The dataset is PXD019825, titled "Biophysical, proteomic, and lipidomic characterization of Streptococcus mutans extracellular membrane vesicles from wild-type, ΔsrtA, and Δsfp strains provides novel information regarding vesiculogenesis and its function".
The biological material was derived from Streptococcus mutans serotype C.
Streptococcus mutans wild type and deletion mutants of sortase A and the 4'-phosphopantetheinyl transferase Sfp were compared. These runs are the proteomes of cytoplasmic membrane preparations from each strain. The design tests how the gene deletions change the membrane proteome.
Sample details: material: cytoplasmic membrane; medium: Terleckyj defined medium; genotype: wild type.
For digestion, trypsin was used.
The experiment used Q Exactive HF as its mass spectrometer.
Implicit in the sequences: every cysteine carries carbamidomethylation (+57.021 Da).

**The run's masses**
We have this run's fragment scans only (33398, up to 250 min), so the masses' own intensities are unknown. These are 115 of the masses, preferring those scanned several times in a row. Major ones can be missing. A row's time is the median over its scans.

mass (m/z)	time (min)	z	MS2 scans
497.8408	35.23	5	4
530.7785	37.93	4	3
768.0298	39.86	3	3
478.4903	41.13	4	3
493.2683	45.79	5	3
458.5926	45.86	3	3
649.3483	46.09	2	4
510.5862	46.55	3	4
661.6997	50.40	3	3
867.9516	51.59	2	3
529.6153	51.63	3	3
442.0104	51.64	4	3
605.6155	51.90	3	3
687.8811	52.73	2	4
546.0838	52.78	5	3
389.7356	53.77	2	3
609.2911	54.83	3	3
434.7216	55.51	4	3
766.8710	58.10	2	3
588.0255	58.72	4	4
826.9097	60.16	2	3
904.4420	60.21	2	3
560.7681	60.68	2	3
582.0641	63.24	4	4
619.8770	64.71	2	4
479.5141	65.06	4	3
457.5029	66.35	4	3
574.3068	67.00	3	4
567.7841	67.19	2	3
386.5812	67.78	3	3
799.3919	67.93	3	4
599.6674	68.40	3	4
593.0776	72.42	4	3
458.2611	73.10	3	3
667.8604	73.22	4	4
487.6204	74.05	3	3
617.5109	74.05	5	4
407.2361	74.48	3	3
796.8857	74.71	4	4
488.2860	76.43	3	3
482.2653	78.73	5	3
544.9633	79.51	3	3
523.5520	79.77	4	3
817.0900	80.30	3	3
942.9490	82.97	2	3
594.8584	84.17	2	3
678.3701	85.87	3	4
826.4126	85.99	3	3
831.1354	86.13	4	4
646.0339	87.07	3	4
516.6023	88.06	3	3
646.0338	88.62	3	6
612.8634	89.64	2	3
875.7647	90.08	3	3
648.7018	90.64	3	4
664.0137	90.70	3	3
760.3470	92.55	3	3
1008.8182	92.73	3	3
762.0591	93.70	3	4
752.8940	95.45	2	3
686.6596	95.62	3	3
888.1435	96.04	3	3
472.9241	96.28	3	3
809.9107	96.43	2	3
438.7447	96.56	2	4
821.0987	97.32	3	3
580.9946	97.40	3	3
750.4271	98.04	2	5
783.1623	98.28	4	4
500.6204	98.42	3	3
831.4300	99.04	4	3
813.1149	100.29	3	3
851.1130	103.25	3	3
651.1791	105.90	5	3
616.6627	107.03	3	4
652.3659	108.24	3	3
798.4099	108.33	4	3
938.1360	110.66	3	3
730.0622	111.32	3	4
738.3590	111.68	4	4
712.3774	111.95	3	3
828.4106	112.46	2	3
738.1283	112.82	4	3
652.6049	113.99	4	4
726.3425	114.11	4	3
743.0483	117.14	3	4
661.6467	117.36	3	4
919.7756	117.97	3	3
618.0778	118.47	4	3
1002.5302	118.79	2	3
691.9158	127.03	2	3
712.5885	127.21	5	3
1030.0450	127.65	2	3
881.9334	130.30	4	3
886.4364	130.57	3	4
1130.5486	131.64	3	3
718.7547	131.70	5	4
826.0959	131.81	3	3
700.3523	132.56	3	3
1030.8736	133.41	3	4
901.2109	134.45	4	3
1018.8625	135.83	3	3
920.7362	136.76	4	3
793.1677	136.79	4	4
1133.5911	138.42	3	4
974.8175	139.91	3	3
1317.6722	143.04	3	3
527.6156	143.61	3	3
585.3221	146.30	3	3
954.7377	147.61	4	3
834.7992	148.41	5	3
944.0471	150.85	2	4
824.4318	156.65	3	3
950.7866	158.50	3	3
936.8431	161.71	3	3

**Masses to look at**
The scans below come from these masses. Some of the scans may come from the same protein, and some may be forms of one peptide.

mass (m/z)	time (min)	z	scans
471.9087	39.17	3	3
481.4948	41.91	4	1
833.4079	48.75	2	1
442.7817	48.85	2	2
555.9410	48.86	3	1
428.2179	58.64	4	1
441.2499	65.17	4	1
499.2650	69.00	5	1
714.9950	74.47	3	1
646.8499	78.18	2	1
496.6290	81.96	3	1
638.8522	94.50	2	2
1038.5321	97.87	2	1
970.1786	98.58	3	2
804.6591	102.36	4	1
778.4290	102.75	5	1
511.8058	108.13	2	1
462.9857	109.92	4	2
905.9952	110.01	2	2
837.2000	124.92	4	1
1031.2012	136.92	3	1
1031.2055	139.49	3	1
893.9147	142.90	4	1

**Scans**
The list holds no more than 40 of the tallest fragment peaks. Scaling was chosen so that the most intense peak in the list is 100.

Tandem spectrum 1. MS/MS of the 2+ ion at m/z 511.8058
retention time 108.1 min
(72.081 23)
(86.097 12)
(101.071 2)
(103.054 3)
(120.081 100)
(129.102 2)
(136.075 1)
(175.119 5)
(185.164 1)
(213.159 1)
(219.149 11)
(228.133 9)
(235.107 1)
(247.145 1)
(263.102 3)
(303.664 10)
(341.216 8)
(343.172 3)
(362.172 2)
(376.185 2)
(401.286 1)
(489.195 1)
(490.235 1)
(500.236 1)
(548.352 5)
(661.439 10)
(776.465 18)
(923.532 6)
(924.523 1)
Possible peptides:
- VFDLFLLR, confident
From: DUF2079 domain-containing protein (SMU_2075c, Q8DRY1)
Peak labels: 72.081 -> Imm-V, 86.097 -> Imm-L/I, 120.081 -> Imm-F, 175.119 -> y_1, 219.149 -> a_2, 235.107 -> internal-FD-CO, 247.145 -> b_2, 263.102 -> internal-FD, 362.172 -> b_3, 376.185 -> internal-FDL, 401.286 -> y_3, 548.352 -> y_4, 661.439 -> y_5, 776.465 -> y_6, 923.532 -> y_7

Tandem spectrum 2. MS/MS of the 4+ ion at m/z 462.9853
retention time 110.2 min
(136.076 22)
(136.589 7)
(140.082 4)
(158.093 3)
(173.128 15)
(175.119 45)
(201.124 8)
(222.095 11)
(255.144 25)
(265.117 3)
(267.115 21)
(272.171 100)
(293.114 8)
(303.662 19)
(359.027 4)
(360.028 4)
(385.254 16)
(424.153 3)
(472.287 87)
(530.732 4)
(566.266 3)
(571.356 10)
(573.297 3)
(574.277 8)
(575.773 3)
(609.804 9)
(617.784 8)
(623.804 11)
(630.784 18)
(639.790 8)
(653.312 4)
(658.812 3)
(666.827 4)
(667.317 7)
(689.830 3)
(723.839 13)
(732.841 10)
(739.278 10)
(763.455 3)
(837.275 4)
Possible peptides:
- MYEFLDKLVTVSLPR and a calcium ion in place of two protons (+37.947 Da), position not fixed by the fragments, probable
From: Large ribosomal subunit protein uL5 (rplE, Q8DS25)
Peak labels: 136.076 -> Imm-Y, 136.589 -> y_2++, 158.093 -> y_1-NH3, 173.128 -> internal-VT-CO, 175.119 -> y_1, 201.124 -> internal-VT, 255.144 -> y_2-NH3, 265.117 -> internal-YE-CO, 267.115 -> a_2, 272.171 -> y_2, 293.114 -> internal-YE, 385.254 -> y_3, 424.153 -> b_3, 472.287 -> y_4, 530.732 -> b_8-H2O++, 571.356 -> y_5, 573.297 -> y_14+++, 630.784 -> b_10-H2O++, 639.790 -> b_10++, 723.839 -> b_12-H2O++, 732.841 -> b_12++, 837.275 -> b_6

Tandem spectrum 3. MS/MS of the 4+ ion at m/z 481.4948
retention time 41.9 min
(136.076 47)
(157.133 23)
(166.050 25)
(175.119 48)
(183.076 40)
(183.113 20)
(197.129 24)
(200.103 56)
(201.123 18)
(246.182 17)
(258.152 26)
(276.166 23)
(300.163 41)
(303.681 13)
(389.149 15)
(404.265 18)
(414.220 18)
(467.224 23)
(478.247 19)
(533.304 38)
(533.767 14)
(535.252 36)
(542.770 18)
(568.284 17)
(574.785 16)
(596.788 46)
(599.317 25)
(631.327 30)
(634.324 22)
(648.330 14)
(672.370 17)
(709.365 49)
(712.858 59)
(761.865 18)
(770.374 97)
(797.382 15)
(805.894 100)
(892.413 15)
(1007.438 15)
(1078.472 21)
Possible peptides:
- AQIADYIRENTDEKTR, confident
From: DUF2079 domain-containing protein (SMU_2075c, Q8DRY1)
Peak labels: 136.076 -> Imm-Y, 175.119 -> y_1, 183.076 -> b_2-NH3, 200.103 -> b_2, 276.166 -> y_2, 404.265 -> y_3, 533.304 -> y_4, 574.785 -> y_9++, 631.327 -> y_10++, 648.330 -> y_5, 712.858 -> y_11++, 761.865 -> y_12-NH3++, 770.374 -> y_12++, 797.382 -> y_13-NH3++, 805.894 -> y_13++

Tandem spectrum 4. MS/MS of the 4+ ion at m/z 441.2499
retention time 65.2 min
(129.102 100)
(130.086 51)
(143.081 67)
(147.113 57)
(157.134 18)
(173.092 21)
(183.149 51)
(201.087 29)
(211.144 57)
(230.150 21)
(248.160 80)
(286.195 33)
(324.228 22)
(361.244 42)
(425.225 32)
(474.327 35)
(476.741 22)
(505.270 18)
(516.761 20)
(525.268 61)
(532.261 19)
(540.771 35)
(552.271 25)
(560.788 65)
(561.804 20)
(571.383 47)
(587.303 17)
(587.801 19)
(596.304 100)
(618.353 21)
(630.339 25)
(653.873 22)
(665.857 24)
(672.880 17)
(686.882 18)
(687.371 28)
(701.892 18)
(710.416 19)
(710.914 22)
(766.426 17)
Possible peptides: unknown

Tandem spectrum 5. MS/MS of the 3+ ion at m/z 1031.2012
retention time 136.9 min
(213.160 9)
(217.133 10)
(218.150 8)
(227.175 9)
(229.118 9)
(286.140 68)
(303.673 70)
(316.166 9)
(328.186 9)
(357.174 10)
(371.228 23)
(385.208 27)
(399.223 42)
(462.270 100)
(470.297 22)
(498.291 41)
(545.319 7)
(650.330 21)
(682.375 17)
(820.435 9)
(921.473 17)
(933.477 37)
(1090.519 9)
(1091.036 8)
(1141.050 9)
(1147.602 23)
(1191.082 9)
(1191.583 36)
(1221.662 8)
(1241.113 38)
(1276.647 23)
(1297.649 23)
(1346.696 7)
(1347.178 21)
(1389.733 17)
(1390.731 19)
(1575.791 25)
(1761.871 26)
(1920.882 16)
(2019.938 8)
Possible peptides:
- GLDIVIVTTAN(deam)TDEESRELLTGLGMPFAK, likely
From: Large ribosomal subunit protein uL5 (rplE, Q8DS25), if the peptide is right
Peak labels: 213.160 -> internal-IV, 218.150 -> y_2, 227.175 -> internal-LL, 229.118 -> internal-LD, 286.140 -> b_3, 316.166 -> internal-PFA, 328.186 -> internal-DIV, 371.228 -> a_4, 399.223 -> b_4, 462.270 -> y_4, 470.297 -> a_5, 498.291 -> b_5, 650.330 -> y_6, 820.435 -> y_8, 921.473 -> y_9, 1090.519 -> y_20++, 1141.050 -> y_21++, 1191.583 -> y_22++, 1241.113 -> y_23++, 1297.649 -> y_24++, 1347.178 -> y_25++

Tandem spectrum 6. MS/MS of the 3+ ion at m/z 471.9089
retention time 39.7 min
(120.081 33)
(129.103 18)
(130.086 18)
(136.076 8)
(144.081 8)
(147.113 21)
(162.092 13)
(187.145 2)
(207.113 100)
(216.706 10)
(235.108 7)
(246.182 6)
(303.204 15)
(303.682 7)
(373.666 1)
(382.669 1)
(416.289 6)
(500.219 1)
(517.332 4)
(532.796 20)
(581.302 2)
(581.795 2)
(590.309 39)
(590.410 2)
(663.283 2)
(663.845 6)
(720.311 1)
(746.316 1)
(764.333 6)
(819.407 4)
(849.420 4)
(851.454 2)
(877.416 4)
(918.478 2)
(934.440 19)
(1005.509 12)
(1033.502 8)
Possible peptides:
- SFDGRGNYTLGVK, confident
From: Large ribosomal subunit protein uL5 (rplE, Q8DS25)
Peak labels: 120.081 -> Imm-F, 129.103 -> y_1-H2O, 130.086 -> y_1-NH3, 136.076 -> Imm-Y, 147.113 -> y_1, 207.113 -> a_2, 235.108 -> b_2, 246.182 -> y_2, 303.204 -> y_3, 416.289 -> y_4, 517.332 -> y_5, 532.796 -> y_10++, 581.302 -> y_11-H2O++, 581.795 -> y_11-NH3++, 590.309 -> y_11++, 663.845 -> y_12++, 851.454 -> y_8

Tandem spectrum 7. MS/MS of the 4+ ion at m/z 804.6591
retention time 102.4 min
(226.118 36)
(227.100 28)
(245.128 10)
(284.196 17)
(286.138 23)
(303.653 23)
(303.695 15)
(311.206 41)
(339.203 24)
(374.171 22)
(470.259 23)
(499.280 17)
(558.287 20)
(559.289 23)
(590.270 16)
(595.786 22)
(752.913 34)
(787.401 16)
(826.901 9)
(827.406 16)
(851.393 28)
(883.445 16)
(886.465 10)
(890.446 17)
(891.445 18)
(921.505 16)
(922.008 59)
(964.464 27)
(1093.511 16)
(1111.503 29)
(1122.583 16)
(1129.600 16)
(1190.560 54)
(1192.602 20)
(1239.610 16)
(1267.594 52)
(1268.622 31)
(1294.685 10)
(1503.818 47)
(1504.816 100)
Possible peptides:
- SFDGRGNYTLGVKEQLIFPEINFDNVDK, probable
From: Large ribosomal subunit protein uL5 (rplE, Q8DS25)
Peak labels: 374.171 -> internal-FPE, 590.270 -> y_5, 595.786 -> y_10++, 826.901 -> b_15++, 827.406 -> b_15++ M+1, 851.393 -> y_7, 883.445 -> b_16++, 964.464 -> y_8, 1093.511 -> y_9, 1111.503 -> b_10, 1190.560 -> y_10, 1239.610 -> a_12, 1267.594 -> b_12

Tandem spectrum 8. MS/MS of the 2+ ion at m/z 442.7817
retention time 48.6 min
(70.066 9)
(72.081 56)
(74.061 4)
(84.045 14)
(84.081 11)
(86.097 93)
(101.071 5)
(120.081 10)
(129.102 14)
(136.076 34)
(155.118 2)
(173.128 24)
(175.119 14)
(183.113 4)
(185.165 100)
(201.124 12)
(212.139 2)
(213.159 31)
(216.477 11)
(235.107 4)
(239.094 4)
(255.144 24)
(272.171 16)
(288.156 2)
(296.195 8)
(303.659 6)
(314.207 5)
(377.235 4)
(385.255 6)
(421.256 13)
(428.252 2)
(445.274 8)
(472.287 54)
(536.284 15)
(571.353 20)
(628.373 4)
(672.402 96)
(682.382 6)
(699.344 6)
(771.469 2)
Relative to scan 2, the neutral mass is about 964.36 Da lighter. The peaks in common include that scan's y_1, y_2, y_3, y_4 and y_5.
Possible peptides:
- LVTVSLPR, confident
From: Large ribosomal subunit protein uL5 (rplE, Q8DS25)
Peak labels: 70.066 -> Imm-P, 72.081 -> Imm-V, 74.061 -> Imm-T, 86.097 -> Imm-L/I, 173.128 -> internal-VT-CO, 175.119 -> y_1, 183.113 -> internal-VT-H2O, 185.165 -> a_2, 201.124 -> internal-VT, 213.159 -> b_2, 255.144 -> y_2-NH3, 272.171 -> y_2, 288.156 -> internal-TVS, 296.195 -> b_3-H2O, 314.207 -> b_3, 377.235 -> y_7-H2O++, 385.255 -> y_3, 472.287 -> y_4, 571.353 -> y_5, 672.402 -> y_6, 771.469 -> y_7

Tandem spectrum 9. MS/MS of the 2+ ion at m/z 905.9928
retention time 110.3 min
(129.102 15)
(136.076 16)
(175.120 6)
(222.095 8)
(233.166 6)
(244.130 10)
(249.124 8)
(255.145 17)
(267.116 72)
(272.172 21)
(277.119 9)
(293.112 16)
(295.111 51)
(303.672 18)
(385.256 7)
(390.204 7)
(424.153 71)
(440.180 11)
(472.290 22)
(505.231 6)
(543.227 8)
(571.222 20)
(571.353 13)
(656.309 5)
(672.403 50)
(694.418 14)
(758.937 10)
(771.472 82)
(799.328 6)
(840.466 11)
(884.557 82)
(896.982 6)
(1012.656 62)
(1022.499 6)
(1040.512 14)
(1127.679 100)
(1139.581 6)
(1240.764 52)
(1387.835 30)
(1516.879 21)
Relative to scan 2, this peptide measures about 37.94 Da lighter. Shared peaks include scan 2's b_3, y_1, y_2, y_3, y_4 and y_5. Shifted by that mass: scan 2's b_6 to 799.328.
Possible peptides:
- MYEFLDKLVTVSLPR, confident
From: Large ribosomal subunit protein uL5 (rplE, Q8DS25)
Peak labels: 136.076 -> Imm-Y, 175.120 -> y_1, 244.130 -> internal-DK, 249.124 -> internal-EF-CO, 255.145 -> y_2-NH3, 267.116 -> a_2, 272.172 -> y_2, 277.119 -> internal-EF, 293.112 -> internal-YE, 295.111 -> b_2, 385.256 -> y_3, 390.204 -> internal-EFL, 424.153 -> b_3, 440.180 -> internal-YEF, 472.290 -> y_4, 505.231 -> internal-EFLD, 543.227 -> a_4, 571.222 -> b_4, 571.353 -> y_5, 672.403 -> y_6, 694.418 -> y_12++, 758.937 -> y_13++, 771.472 -> y_7, 799.328 -> b_6, 840.466 -> y_14++, 884.557 -> y_8, 896.982 -> p-H2O++, 1012.656 -> y_9, 1022.499 -> b_8-H2O, 1040.512 -> b_8, 1127.679 -> y_10, 1139.581 -> b_9, 1240.764 -> y_11, 1387.835 -> y_12, 1516.879 -> y_13

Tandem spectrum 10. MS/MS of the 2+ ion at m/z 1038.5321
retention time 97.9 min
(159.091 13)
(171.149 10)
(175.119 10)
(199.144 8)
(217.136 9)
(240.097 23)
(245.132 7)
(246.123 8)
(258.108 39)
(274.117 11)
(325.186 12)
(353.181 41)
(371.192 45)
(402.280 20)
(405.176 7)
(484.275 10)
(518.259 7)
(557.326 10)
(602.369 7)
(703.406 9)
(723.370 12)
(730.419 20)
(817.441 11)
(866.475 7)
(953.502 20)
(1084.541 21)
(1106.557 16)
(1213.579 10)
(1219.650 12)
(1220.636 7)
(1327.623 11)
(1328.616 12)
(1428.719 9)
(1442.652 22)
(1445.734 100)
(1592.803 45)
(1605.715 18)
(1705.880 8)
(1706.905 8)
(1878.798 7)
Possible peptides:
- EQLIFPEINFDNVDKVR, probable
From: Large ribosomal subunit protein uL5 (rplE, Q8DS25)
Peak labels: 175.119 -> y_1, 240.097 -> b_2-H2O, 258.108 -> b_2, 353.181 -> b_3-H2O, 371.192 -> b_3, 402.280 -> y_3, 484.275 -> b_4, 723.370 -> y_12++, 730.419 -> y_6, 953.502 -> b_8-NH3, 1106.557 -> y_9, 1219.650 -> y_10, 1428.719 -> y_12-NH3, 1445.734 -> y_12, 1592.803 -> y_13, 1705.880 -> y_14
Likely also present: VVSWYDNEMSYTSQLVR [z=2] - 199.144 -> b_2, 703.406 -> y_6, 866.475 -> y_7, 1084.541 -> y_9, 1213.579 -> y_10, 1327.623 -> y_11, 1442.652 -> y_12, 1605.715 -> y_13

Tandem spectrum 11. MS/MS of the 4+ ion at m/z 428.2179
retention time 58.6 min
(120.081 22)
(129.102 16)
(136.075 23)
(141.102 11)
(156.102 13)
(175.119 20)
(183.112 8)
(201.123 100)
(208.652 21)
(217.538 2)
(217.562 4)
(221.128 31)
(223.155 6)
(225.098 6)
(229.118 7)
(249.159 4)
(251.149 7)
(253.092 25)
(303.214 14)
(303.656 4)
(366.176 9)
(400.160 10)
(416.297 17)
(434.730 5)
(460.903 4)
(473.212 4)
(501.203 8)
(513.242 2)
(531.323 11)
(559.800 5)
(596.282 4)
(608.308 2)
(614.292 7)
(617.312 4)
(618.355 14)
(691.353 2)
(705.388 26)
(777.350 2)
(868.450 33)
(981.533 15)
Possible peptides:
- DITFDHIYSSDLKR, confident
From: Histidine phosphatase family protein (IGS65_004545, A0AAX1K4N7)
Peak labels: 120.081 -> Imm-F, 136.075 -> Imm-Y, 175.119 -> y_1, 201.123 -> a_2, 208.652 -> y_3++, 223.155 -> internal-HI-CO, 225.098 -> internal-DH-CO, 229.118 -> b_2, 251.149 -> internal-HI, 253.092 -> internal-DH, 303.214 -> y_2, 366.176 -> internal-DHI, 400.160 -> internal-FDH, 416.297 -> y_3, 434.730 -> y_7++, 460.903 -> y_11+++, 513.242 -> internal-FDHI, 531.323 -> y_4, 559.800 -> y_9++, 608.308 -> y_10-H2O++, 617.312 -> y_10++, 618.355 -> y_5, 705.388 -> y_6, 868.450 -> y_7, 981.533 -> y_8

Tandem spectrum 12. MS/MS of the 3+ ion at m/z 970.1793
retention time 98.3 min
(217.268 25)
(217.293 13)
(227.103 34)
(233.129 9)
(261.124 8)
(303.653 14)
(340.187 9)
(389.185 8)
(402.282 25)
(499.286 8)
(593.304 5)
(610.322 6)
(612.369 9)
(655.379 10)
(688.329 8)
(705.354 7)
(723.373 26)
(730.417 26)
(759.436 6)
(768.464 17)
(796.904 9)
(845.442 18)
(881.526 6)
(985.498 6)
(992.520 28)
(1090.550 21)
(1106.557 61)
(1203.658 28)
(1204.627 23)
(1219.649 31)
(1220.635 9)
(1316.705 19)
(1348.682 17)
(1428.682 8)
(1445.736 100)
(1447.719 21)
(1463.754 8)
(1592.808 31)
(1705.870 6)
Compared with scan 10, the neutral mass is about 832.47 Da heavier. Shared peaks include scan 10's y_3, y_6, y_9, y_10, y_12, y_12++, y_13 and y_14. Shifted by that mass: that scan's b_2 to 1090.550 (b_10 here).
Possible peptides:
- GNYTLGVKEQLIFPEINFDNVDKVR, confident
From: Large ribosomal subunit protein uL5 (rplE, Q8DS25)
Peak labels: 227.103 -> internal-PE, 340.187 -> internal-PEI, 402.282 -> y_3, 499.286 -> internal-KEQL, 610.322 -> y_10++, 688.329 -> b_7-NH3, 705.354 -> b_7, 723.373 -> y_12++, 730.417 -> y_6, 796.904 -> y_13++, 845.442 -> y_7, 992.520 -> y_8, 1090.550 -> b_10, 1106.557 -> y_9, 1219.649 -> y_10, 1316.705 -> b_12, 1348.682 -> y_11, 1445.736 -> y_12, 1592.808 -> y_13, 1705.870 -> y_14

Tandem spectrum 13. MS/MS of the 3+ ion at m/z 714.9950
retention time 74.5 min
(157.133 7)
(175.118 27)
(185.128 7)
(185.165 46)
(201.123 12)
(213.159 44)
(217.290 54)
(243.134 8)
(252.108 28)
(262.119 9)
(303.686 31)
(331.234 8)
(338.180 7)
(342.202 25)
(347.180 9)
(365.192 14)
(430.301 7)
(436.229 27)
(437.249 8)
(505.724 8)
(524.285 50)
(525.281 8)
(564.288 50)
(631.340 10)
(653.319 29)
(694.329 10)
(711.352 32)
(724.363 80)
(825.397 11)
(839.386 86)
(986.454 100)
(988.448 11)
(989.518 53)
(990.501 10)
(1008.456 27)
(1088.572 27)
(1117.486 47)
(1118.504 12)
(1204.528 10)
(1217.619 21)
Possible peptides:
- HNLAQFNNSMFDAESVYR, confident
From: Histidine phosphatase family protein (IGS65_004545, A0AAX1K4N7)
Peak labels: 157.133 -> internal-LA-CO, 175.118 -> y_1, 185.128 -> internal-LA, 252.108 -> b_2, 262.119 -> internal-FN, 338.180 -> y_2, 347.180 -> b_3-H2O, 365.192 -> b_3, 436.229 -> b_4, 437.249 -> y_3, 524.285 -> y_4, 564.288 -> b_5, 653.319 -> y_5, 694.329 -> b_6-NH3, 711.352 -> b_6, 724.363 -> y_6, 825.397 -> b_7, 839.386 -> y_7, 986.454 -> y_8, 1008.456 -> b_9-H2O, 1117.486 -> y_9, 1204.528 -> y_10
Likely also present: VLEVSDDEIVAIK [z=2] - 213.159 -> b_2, 331.234 -> y_3, 342.202 -> b_3, 430.301 -> y_4, 989.518 -> y_9, 1088.572 -> y_10, 1217.619 -> y_11

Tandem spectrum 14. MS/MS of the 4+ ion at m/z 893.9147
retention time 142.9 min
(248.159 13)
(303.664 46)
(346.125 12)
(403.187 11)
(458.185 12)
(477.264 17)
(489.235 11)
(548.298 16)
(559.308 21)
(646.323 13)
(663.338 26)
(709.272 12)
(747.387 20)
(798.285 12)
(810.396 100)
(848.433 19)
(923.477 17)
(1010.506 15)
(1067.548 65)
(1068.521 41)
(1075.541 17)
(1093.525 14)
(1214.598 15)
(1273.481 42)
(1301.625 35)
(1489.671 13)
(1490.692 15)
Possible peptides: unidentified

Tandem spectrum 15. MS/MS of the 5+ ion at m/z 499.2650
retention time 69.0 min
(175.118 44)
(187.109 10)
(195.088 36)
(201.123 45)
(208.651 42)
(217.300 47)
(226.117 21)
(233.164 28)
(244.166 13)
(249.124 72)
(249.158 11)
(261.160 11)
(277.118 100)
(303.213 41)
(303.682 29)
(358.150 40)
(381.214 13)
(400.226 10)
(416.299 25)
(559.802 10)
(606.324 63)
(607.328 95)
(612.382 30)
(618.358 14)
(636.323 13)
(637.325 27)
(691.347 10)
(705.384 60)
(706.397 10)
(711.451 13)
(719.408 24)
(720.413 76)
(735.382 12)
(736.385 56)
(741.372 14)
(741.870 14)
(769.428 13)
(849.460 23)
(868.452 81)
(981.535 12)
Relative to scan 11, the neutral mass is about 782.45 Da heavier. The peaks in common include that scan's y_2, y_3, y_3++, y_5, y_6, y_7, y_8 and y_9++.
Possible peptides:
- ALGHYLKDITFDHIYSSDLKR, probable
From: Histidine phosphatase family protein (IGS65_004545, A0AAX1K4N7)
Peak labels: 175.118 -> y_1, 208.651 -> y_3++, 303.213 -> y_2, 358.150 -> internal-GHY, 416.299 -> y_3, 559.802 -> y_9++, 618.358 -> y_5, 705.384 -> y_6, 741.372 -> y_12++, 741.870 -> y_12++ M+1, 868.452 -> y_7, 981.535 -> y_8

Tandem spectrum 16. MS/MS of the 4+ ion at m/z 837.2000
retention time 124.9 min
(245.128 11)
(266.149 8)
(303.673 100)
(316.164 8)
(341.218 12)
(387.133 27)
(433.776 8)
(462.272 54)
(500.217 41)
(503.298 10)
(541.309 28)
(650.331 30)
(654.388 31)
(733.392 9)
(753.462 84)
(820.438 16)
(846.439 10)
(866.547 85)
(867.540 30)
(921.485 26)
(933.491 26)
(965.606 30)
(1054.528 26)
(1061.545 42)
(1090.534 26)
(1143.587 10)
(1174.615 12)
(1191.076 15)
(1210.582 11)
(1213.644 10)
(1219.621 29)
Possible peptides:
- VRGLDIVIVTTANTDEESRELLTGLGMPFAK, probable
From: Large ribosomal subunit protein uL5 (rplE, Q8DS25)
Peak labels: 245.128 -> internal-PF, 316.164 -> internal-PFA, 433.776 -> b_8++, 462.272 -> y_4, 541.309 -> b_5, 650.331 -> y_6, 654.388 -> b_6, 753.462 -> b_7, 820.438 -> y_8, 866.547 -> b_8, 921.485 -> y_9, 965.606 -> b_9, 1054.528 -> y_19++, 1191.076 -> y_22++

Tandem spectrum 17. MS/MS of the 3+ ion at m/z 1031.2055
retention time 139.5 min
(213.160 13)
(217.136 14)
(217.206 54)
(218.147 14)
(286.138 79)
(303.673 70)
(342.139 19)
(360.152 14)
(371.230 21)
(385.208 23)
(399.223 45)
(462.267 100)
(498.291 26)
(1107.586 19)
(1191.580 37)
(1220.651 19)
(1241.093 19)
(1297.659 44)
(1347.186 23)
Possible peptides:
- GLDIVIVTTAN(deam)TDEESRELLTGLGMPFAK, likely
From: Large ribosomal subunit protein uL5 (rplE, Q8DS25), if the peptide is right
Peak labels: 213.160 -> internal-IV, 218.147 -> y_2, 286.138 -> b_3, 371.230 -> a_4, 399.223 -> b_4, 462.267 -> y_4, 498.291 -> b_5, 1191.580 -> y_22++, 1241.093 -> y_23++, 1297.659 -> y_24++, 1347.186 -> y_25++

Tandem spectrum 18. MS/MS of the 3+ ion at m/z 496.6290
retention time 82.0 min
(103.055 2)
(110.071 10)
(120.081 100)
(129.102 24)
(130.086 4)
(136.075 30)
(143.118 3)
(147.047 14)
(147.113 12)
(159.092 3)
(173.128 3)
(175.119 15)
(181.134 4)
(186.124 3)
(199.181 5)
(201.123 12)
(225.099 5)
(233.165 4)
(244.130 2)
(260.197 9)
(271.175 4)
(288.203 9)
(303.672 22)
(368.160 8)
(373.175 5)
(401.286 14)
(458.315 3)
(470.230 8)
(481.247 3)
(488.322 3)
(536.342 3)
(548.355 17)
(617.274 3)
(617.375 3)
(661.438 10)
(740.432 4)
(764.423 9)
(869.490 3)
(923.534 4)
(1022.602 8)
Relative to scan 1, this peptide measures about 465.27 Da heavier. The peaks in common include that scan's y_1, y_3, y_4, y_5 and y_7.
Possible peptides:
- LSHKVFDLFLLR, confident
From: DUF2079 domain-containing protein (SMU_2075c, Q8DRY1)
Peak labels: 110.071 -> Imm-H, 120.081 -> Imm-F, 173.128 -> a_2, 175.119 -> y_1, 201.123 -> b_2, 225.099 -> internal-SH, 271.175 -> y_2-NH3, 288.203 -> y_2, 401.286 -> y_3, 548.355 -> y_4, 661.438 -> y_5, 923.534 -> y_7, 1022.602 -> y_8

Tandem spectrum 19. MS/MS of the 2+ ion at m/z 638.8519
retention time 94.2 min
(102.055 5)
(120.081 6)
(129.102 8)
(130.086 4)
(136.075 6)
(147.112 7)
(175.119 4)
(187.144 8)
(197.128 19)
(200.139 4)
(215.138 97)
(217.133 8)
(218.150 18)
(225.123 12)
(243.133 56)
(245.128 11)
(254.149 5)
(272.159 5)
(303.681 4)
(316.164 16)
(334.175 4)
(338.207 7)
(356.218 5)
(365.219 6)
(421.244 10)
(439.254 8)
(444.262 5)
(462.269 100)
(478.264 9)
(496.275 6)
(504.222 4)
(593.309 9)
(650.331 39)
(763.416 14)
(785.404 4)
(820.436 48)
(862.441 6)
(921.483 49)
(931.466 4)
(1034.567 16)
Against scan 16, this peptide measures about 2069.08 Da lighter. The peaks in common include that scan's y_4, y_6, y_8 and y_9.
Possible peptides:
- ELLTGLGMPFAK, confident
From: Large ribosomal subunit protein uL5 (rplE, Q8DS25)
Peak labels: 102.055 -> a_1, 120.081 -> Imm-F, 129.102 -> y_1-H2O, 130.086 -> y_1-NH3, 147.112 -> y_1, 200.139 -> y_2-H2O, 215.138 -> a_2, 217.133 -> internal-PF-CO, 218.150 -> y_2, 225.123 -> b_2-H2O, 243.133 -> b_2, 245.128 -> internal-PF, 254.149 -> internal-LTG-H2O, 272.159 -> internal-LTG, 316.164 -> internal-PFA, 338.207 -> b_3-H2O, 356.218 -> b_3, 365.219 -> y_3, 439.254 -> b_4-H2O, 444.262 -> y_4-H2O, 462.269 -> y_4, 496.275 -> b_5-H2O, 593.309 -> y_5, 650.331 -> y_6, 763.416 -> y_7, 820.436 -> y_8, 921.483 -> y_9, 1034.567 -> y_10

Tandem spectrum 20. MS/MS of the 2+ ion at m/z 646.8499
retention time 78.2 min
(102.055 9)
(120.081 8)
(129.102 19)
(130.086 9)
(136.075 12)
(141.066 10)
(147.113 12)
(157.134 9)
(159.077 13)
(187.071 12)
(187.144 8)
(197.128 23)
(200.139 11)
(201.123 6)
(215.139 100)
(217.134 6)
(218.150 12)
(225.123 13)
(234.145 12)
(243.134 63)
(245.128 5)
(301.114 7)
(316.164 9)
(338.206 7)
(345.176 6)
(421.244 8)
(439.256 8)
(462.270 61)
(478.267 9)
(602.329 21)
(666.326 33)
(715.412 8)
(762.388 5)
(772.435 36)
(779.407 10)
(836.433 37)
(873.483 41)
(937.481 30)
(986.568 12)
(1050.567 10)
Relative to scan 19, this peptide measures about 16.00 Da heavier. Shared peaks include scan 19's b_2, y_1, y_2 and y_4. Moved by the same mass: scan 19's y_6 to 666.326, y_7 to 779.407, y_8 to 836.433, y_9 to 937.481, y_10 to 1050.567.
Possible peptides:
- ELLTGLGM(ox)PFAK, confident
From: Large ribosomal subunit protein uL5 (rplE, Q8DS25)
Peak labels: 102.055 -> a_1, 120.081 -> Imm-F, 129.102 -> y_1-H2O, 130.086 -> y_1-NH3, 141.066 -> internal-TG-H2O, 147.113 -> y_1, 159.077 -> internal-TG, 200.139 -> y_2-H2O, 201.123 -> y_2-NH3, 215.139 -> a_2, 217.134 -> internal-PF-CO, 218.150 -> y_2, 225.123 -> b_2-H2O, 243.134 -> b_2, 245.128 -> internal-PF, 316.164 -> internal-PFA, 338.206 -> b_3-H2O, 439.256 -> b_4-H2O, 462.270 -> y_4, 602.329 -> y_6-CH4SO, 666.326 -> y_6, 715.412 -> y_7-CH4SO, 762.388 -> y_7-NH3, 772.435 -> y_8-CH4SO, 779.407 -> y_7, 836.433 -> y_8, 873.483 -> y_9-CH4SO, 937.481 -> y_9, 986.568 -> y_10-CH4SO, 1050.567 -> y_10

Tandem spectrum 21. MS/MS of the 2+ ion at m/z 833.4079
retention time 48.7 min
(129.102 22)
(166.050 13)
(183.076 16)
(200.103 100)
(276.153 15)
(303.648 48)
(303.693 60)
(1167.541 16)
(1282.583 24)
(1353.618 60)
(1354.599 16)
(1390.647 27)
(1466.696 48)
Possible peptides:
- AQIADYIRENTDEK, probable
From: DUF2079 domain-containing protein (SMU_2075c, Q8DRY1)
Peak labels: 129.102 -> y_1-H2O, 183.076 -> b_2-NH3, 200.103 -> b_2, 276.153 -> y_2, 1282.583 -> y_10, 1353.618 -> y_11, 1390.647 -> b_12, 1466.696 -> y_12

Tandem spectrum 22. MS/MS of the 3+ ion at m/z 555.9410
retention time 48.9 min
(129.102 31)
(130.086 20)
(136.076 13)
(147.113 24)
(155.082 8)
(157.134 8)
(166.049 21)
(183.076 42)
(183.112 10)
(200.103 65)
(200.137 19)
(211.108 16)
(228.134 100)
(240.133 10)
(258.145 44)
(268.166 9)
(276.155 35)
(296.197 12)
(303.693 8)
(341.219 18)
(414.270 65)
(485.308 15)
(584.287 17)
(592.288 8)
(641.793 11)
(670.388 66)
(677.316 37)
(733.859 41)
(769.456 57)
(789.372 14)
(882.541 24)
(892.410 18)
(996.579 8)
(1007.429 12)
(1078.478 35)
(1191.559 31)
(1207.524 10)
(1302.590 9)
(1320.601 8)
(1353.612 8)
Relative to scan 3, this peptide measures about 257.15 Da lighter. The peaks in common include that scan's b_2. Shifted by that mass, divided by the ion's charge: that scan's y_3 to 147.113 (y_1 here), y_4 to 276.155 (y_2 here), y_11++ to 584.287 (y_9++ here), y_12++ to 641.793 (y_10++ here), y_13++ to 677.316 (y_11++ here).
Possible peptides:
- AQIADYIRENTDEK, probable
From: DUF2079 domain-containing protein (SMU_2075c, Q8DRY1)
Peak labels: 129.102 -> y_1-H2O, 130.086 -> y_1-NH3, 136.076 -> Imm-Y, 147.113 -> y_1, 183.076 -> b_2-NH3, 200.103 -> b_2, 258.145 -> y_2-H2O, 276.155 -> y_2, 584.287 -> y_9++, 641.793 -> y_10++, 677.316 -> y_11++, 733.859 -> y_12++, 789.372 -> y_13-NH3++
Likely also present: INIVGQAPGIK [z=2] - 228.134 -> b_2, 341.219 -> b_3, 414.270 -> y_4, 485.308 -> y_5, 670.388 -> y_7, 769.456 -> y_8, 882.541 -> y_9, 996.579 -> y_10

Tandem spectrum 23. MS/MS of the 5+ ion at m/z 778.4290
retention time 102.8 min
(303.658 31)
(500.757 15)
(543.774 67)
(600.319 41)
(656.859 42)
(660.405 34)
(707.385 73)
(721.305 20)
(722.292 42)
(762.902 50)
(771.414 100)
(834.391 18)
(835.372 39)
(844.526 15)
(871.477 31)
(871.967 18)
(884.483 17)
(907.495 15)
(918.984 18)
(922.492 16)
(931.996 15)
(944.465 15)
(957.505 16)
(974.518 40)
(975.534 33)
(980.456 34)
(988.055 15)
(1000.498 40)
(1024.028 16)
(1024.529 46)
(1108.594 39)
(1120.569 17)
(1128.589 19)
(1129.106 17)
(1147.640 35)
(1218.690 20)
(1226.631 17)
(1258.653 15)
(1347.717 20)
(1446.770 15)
Possible peptides:
- SLQKETAQNILIVGHGATLTASIQTLLGCEPAQLRR, probable
From: Histidine phosphatase family protein (IGS65_004545, A0AAX1K4N7)
Peak labels: 500.757 -> b_9++, 543.774 -> y_9++, 600.319 -> y_10++, 656.859 -> y_11++, 707.385 -> y_12++, 762.902 -> y_13-NH3++, 771.414 -> y_13++, 871.477 -> y_15++, 871.967 -> b_17-H2O++, 922.492 -> b_18-H2O++, 957.505 -> y_17++, 988.055 -> b_19++, 1000.498 -> b_9, 1108.594 -> b_22-H2O++, 1128.589 -> y_21++

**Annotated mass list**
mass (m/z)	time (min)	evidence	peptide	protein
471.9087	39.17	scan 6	SFDGRGNYTLGVK	rplE
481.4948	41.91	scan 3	AQIADYIRENTDEKTR	DUF2079 domain-containing protein (Q8DRY1)
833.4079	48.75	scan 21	AQIADYIRENTDEK	DUF2079 domain-containing protein (Q8DRY1)
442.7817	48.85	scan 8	LVTVSLPR	rplE
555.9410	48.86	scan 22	AQIADYIRENTDEK	DUF2079 domain-containing protein (Q8DRY1)
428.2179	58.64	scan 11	DITFDHIYSSDLKR	Histidine phosphatase family protein (A0AAX1K4N7)
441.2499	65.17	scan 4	unknown	-
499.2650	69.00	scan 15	ALGHYLKDITFDHIYSSDLKR	Histidine phosphatase family protein (A0AAX1K4N7)
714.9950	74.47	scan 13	HNLAQFNNSMFDAESVYR	Histidine phosphatase family protein (A0AAX1K4N7)
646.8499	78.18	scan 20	ELLTGLGM(ox)PFAK	rplE
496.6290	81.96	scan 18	LSHKVFDLFLLR	DUF2079 domain-containing protein (Q8DRY1)
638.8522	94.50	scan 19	ELLTGLGMPFAK	rplE
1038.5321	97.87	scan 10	EQLIFPEINFDNVDKVR	rplE
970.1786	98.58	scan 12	GNYTLGVKEQLIFPEINFDNVDKVR	rplE
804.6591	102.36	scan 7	SFDGRGNYTLGVKEQLIFPEINFDNVDK	rplE
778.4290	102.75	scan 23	SLQKETAQNILIVGHGATLTASIQTLLGCEPAQLRR	Histidine phosphatase family protein (A0AAX1K4N7)
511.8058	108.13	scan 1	VFDLFLLR	DUF2079 domain-containing protein (Q8DRY1)
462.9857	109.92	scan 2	MYEFLDKLVTVSLPR + a calcium ion in place of two protons (+37.947 Da) (site open)	rplE
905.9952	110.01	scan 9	MYEFLDKLVTVSLPR	rplE
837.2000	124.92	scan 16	VRGLDIVIVTTANTDEESRELLTGLGMPFAK	rplE
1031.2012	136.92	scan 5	GLDIVIVTTAN(deam)TDEESRELLTGLGMPFAK (uncertain)	rplE, if the peptide is right
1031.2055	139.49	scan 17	GLDIVIVTTAN(deam)TDEESRELLTGLGMPFAK (uncertain)	rplE, if the peptide is right
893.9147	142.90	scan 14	unknown	-

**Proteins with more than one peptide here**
- Scans 1, 3, 18, 21 and 22: 4 peptides of DUF2079 domain-containing protein (SMU_2075c, Q8DRY1). These scans cover residues 378-389 and 420-435 of its 523 residues.
- Scans 2, 6, 7, 8, 9, 10, 12, 16, 19 and 20: 8 peptides of Large ribosomal subunit protein uL5 (rplE, Q8DS25). These scans cover residues 97-111 and 122-180 of its 180 residues. Scans 5 and 17 may belong here too.
- Scans 11, 13, 15 and 23: 4 peptides of Histidine phosphatase family protein (IGS65_004545, A0AAX1K4N7). These scans cover residues 38-58, 111-128 and 139-174 of its 208 residues.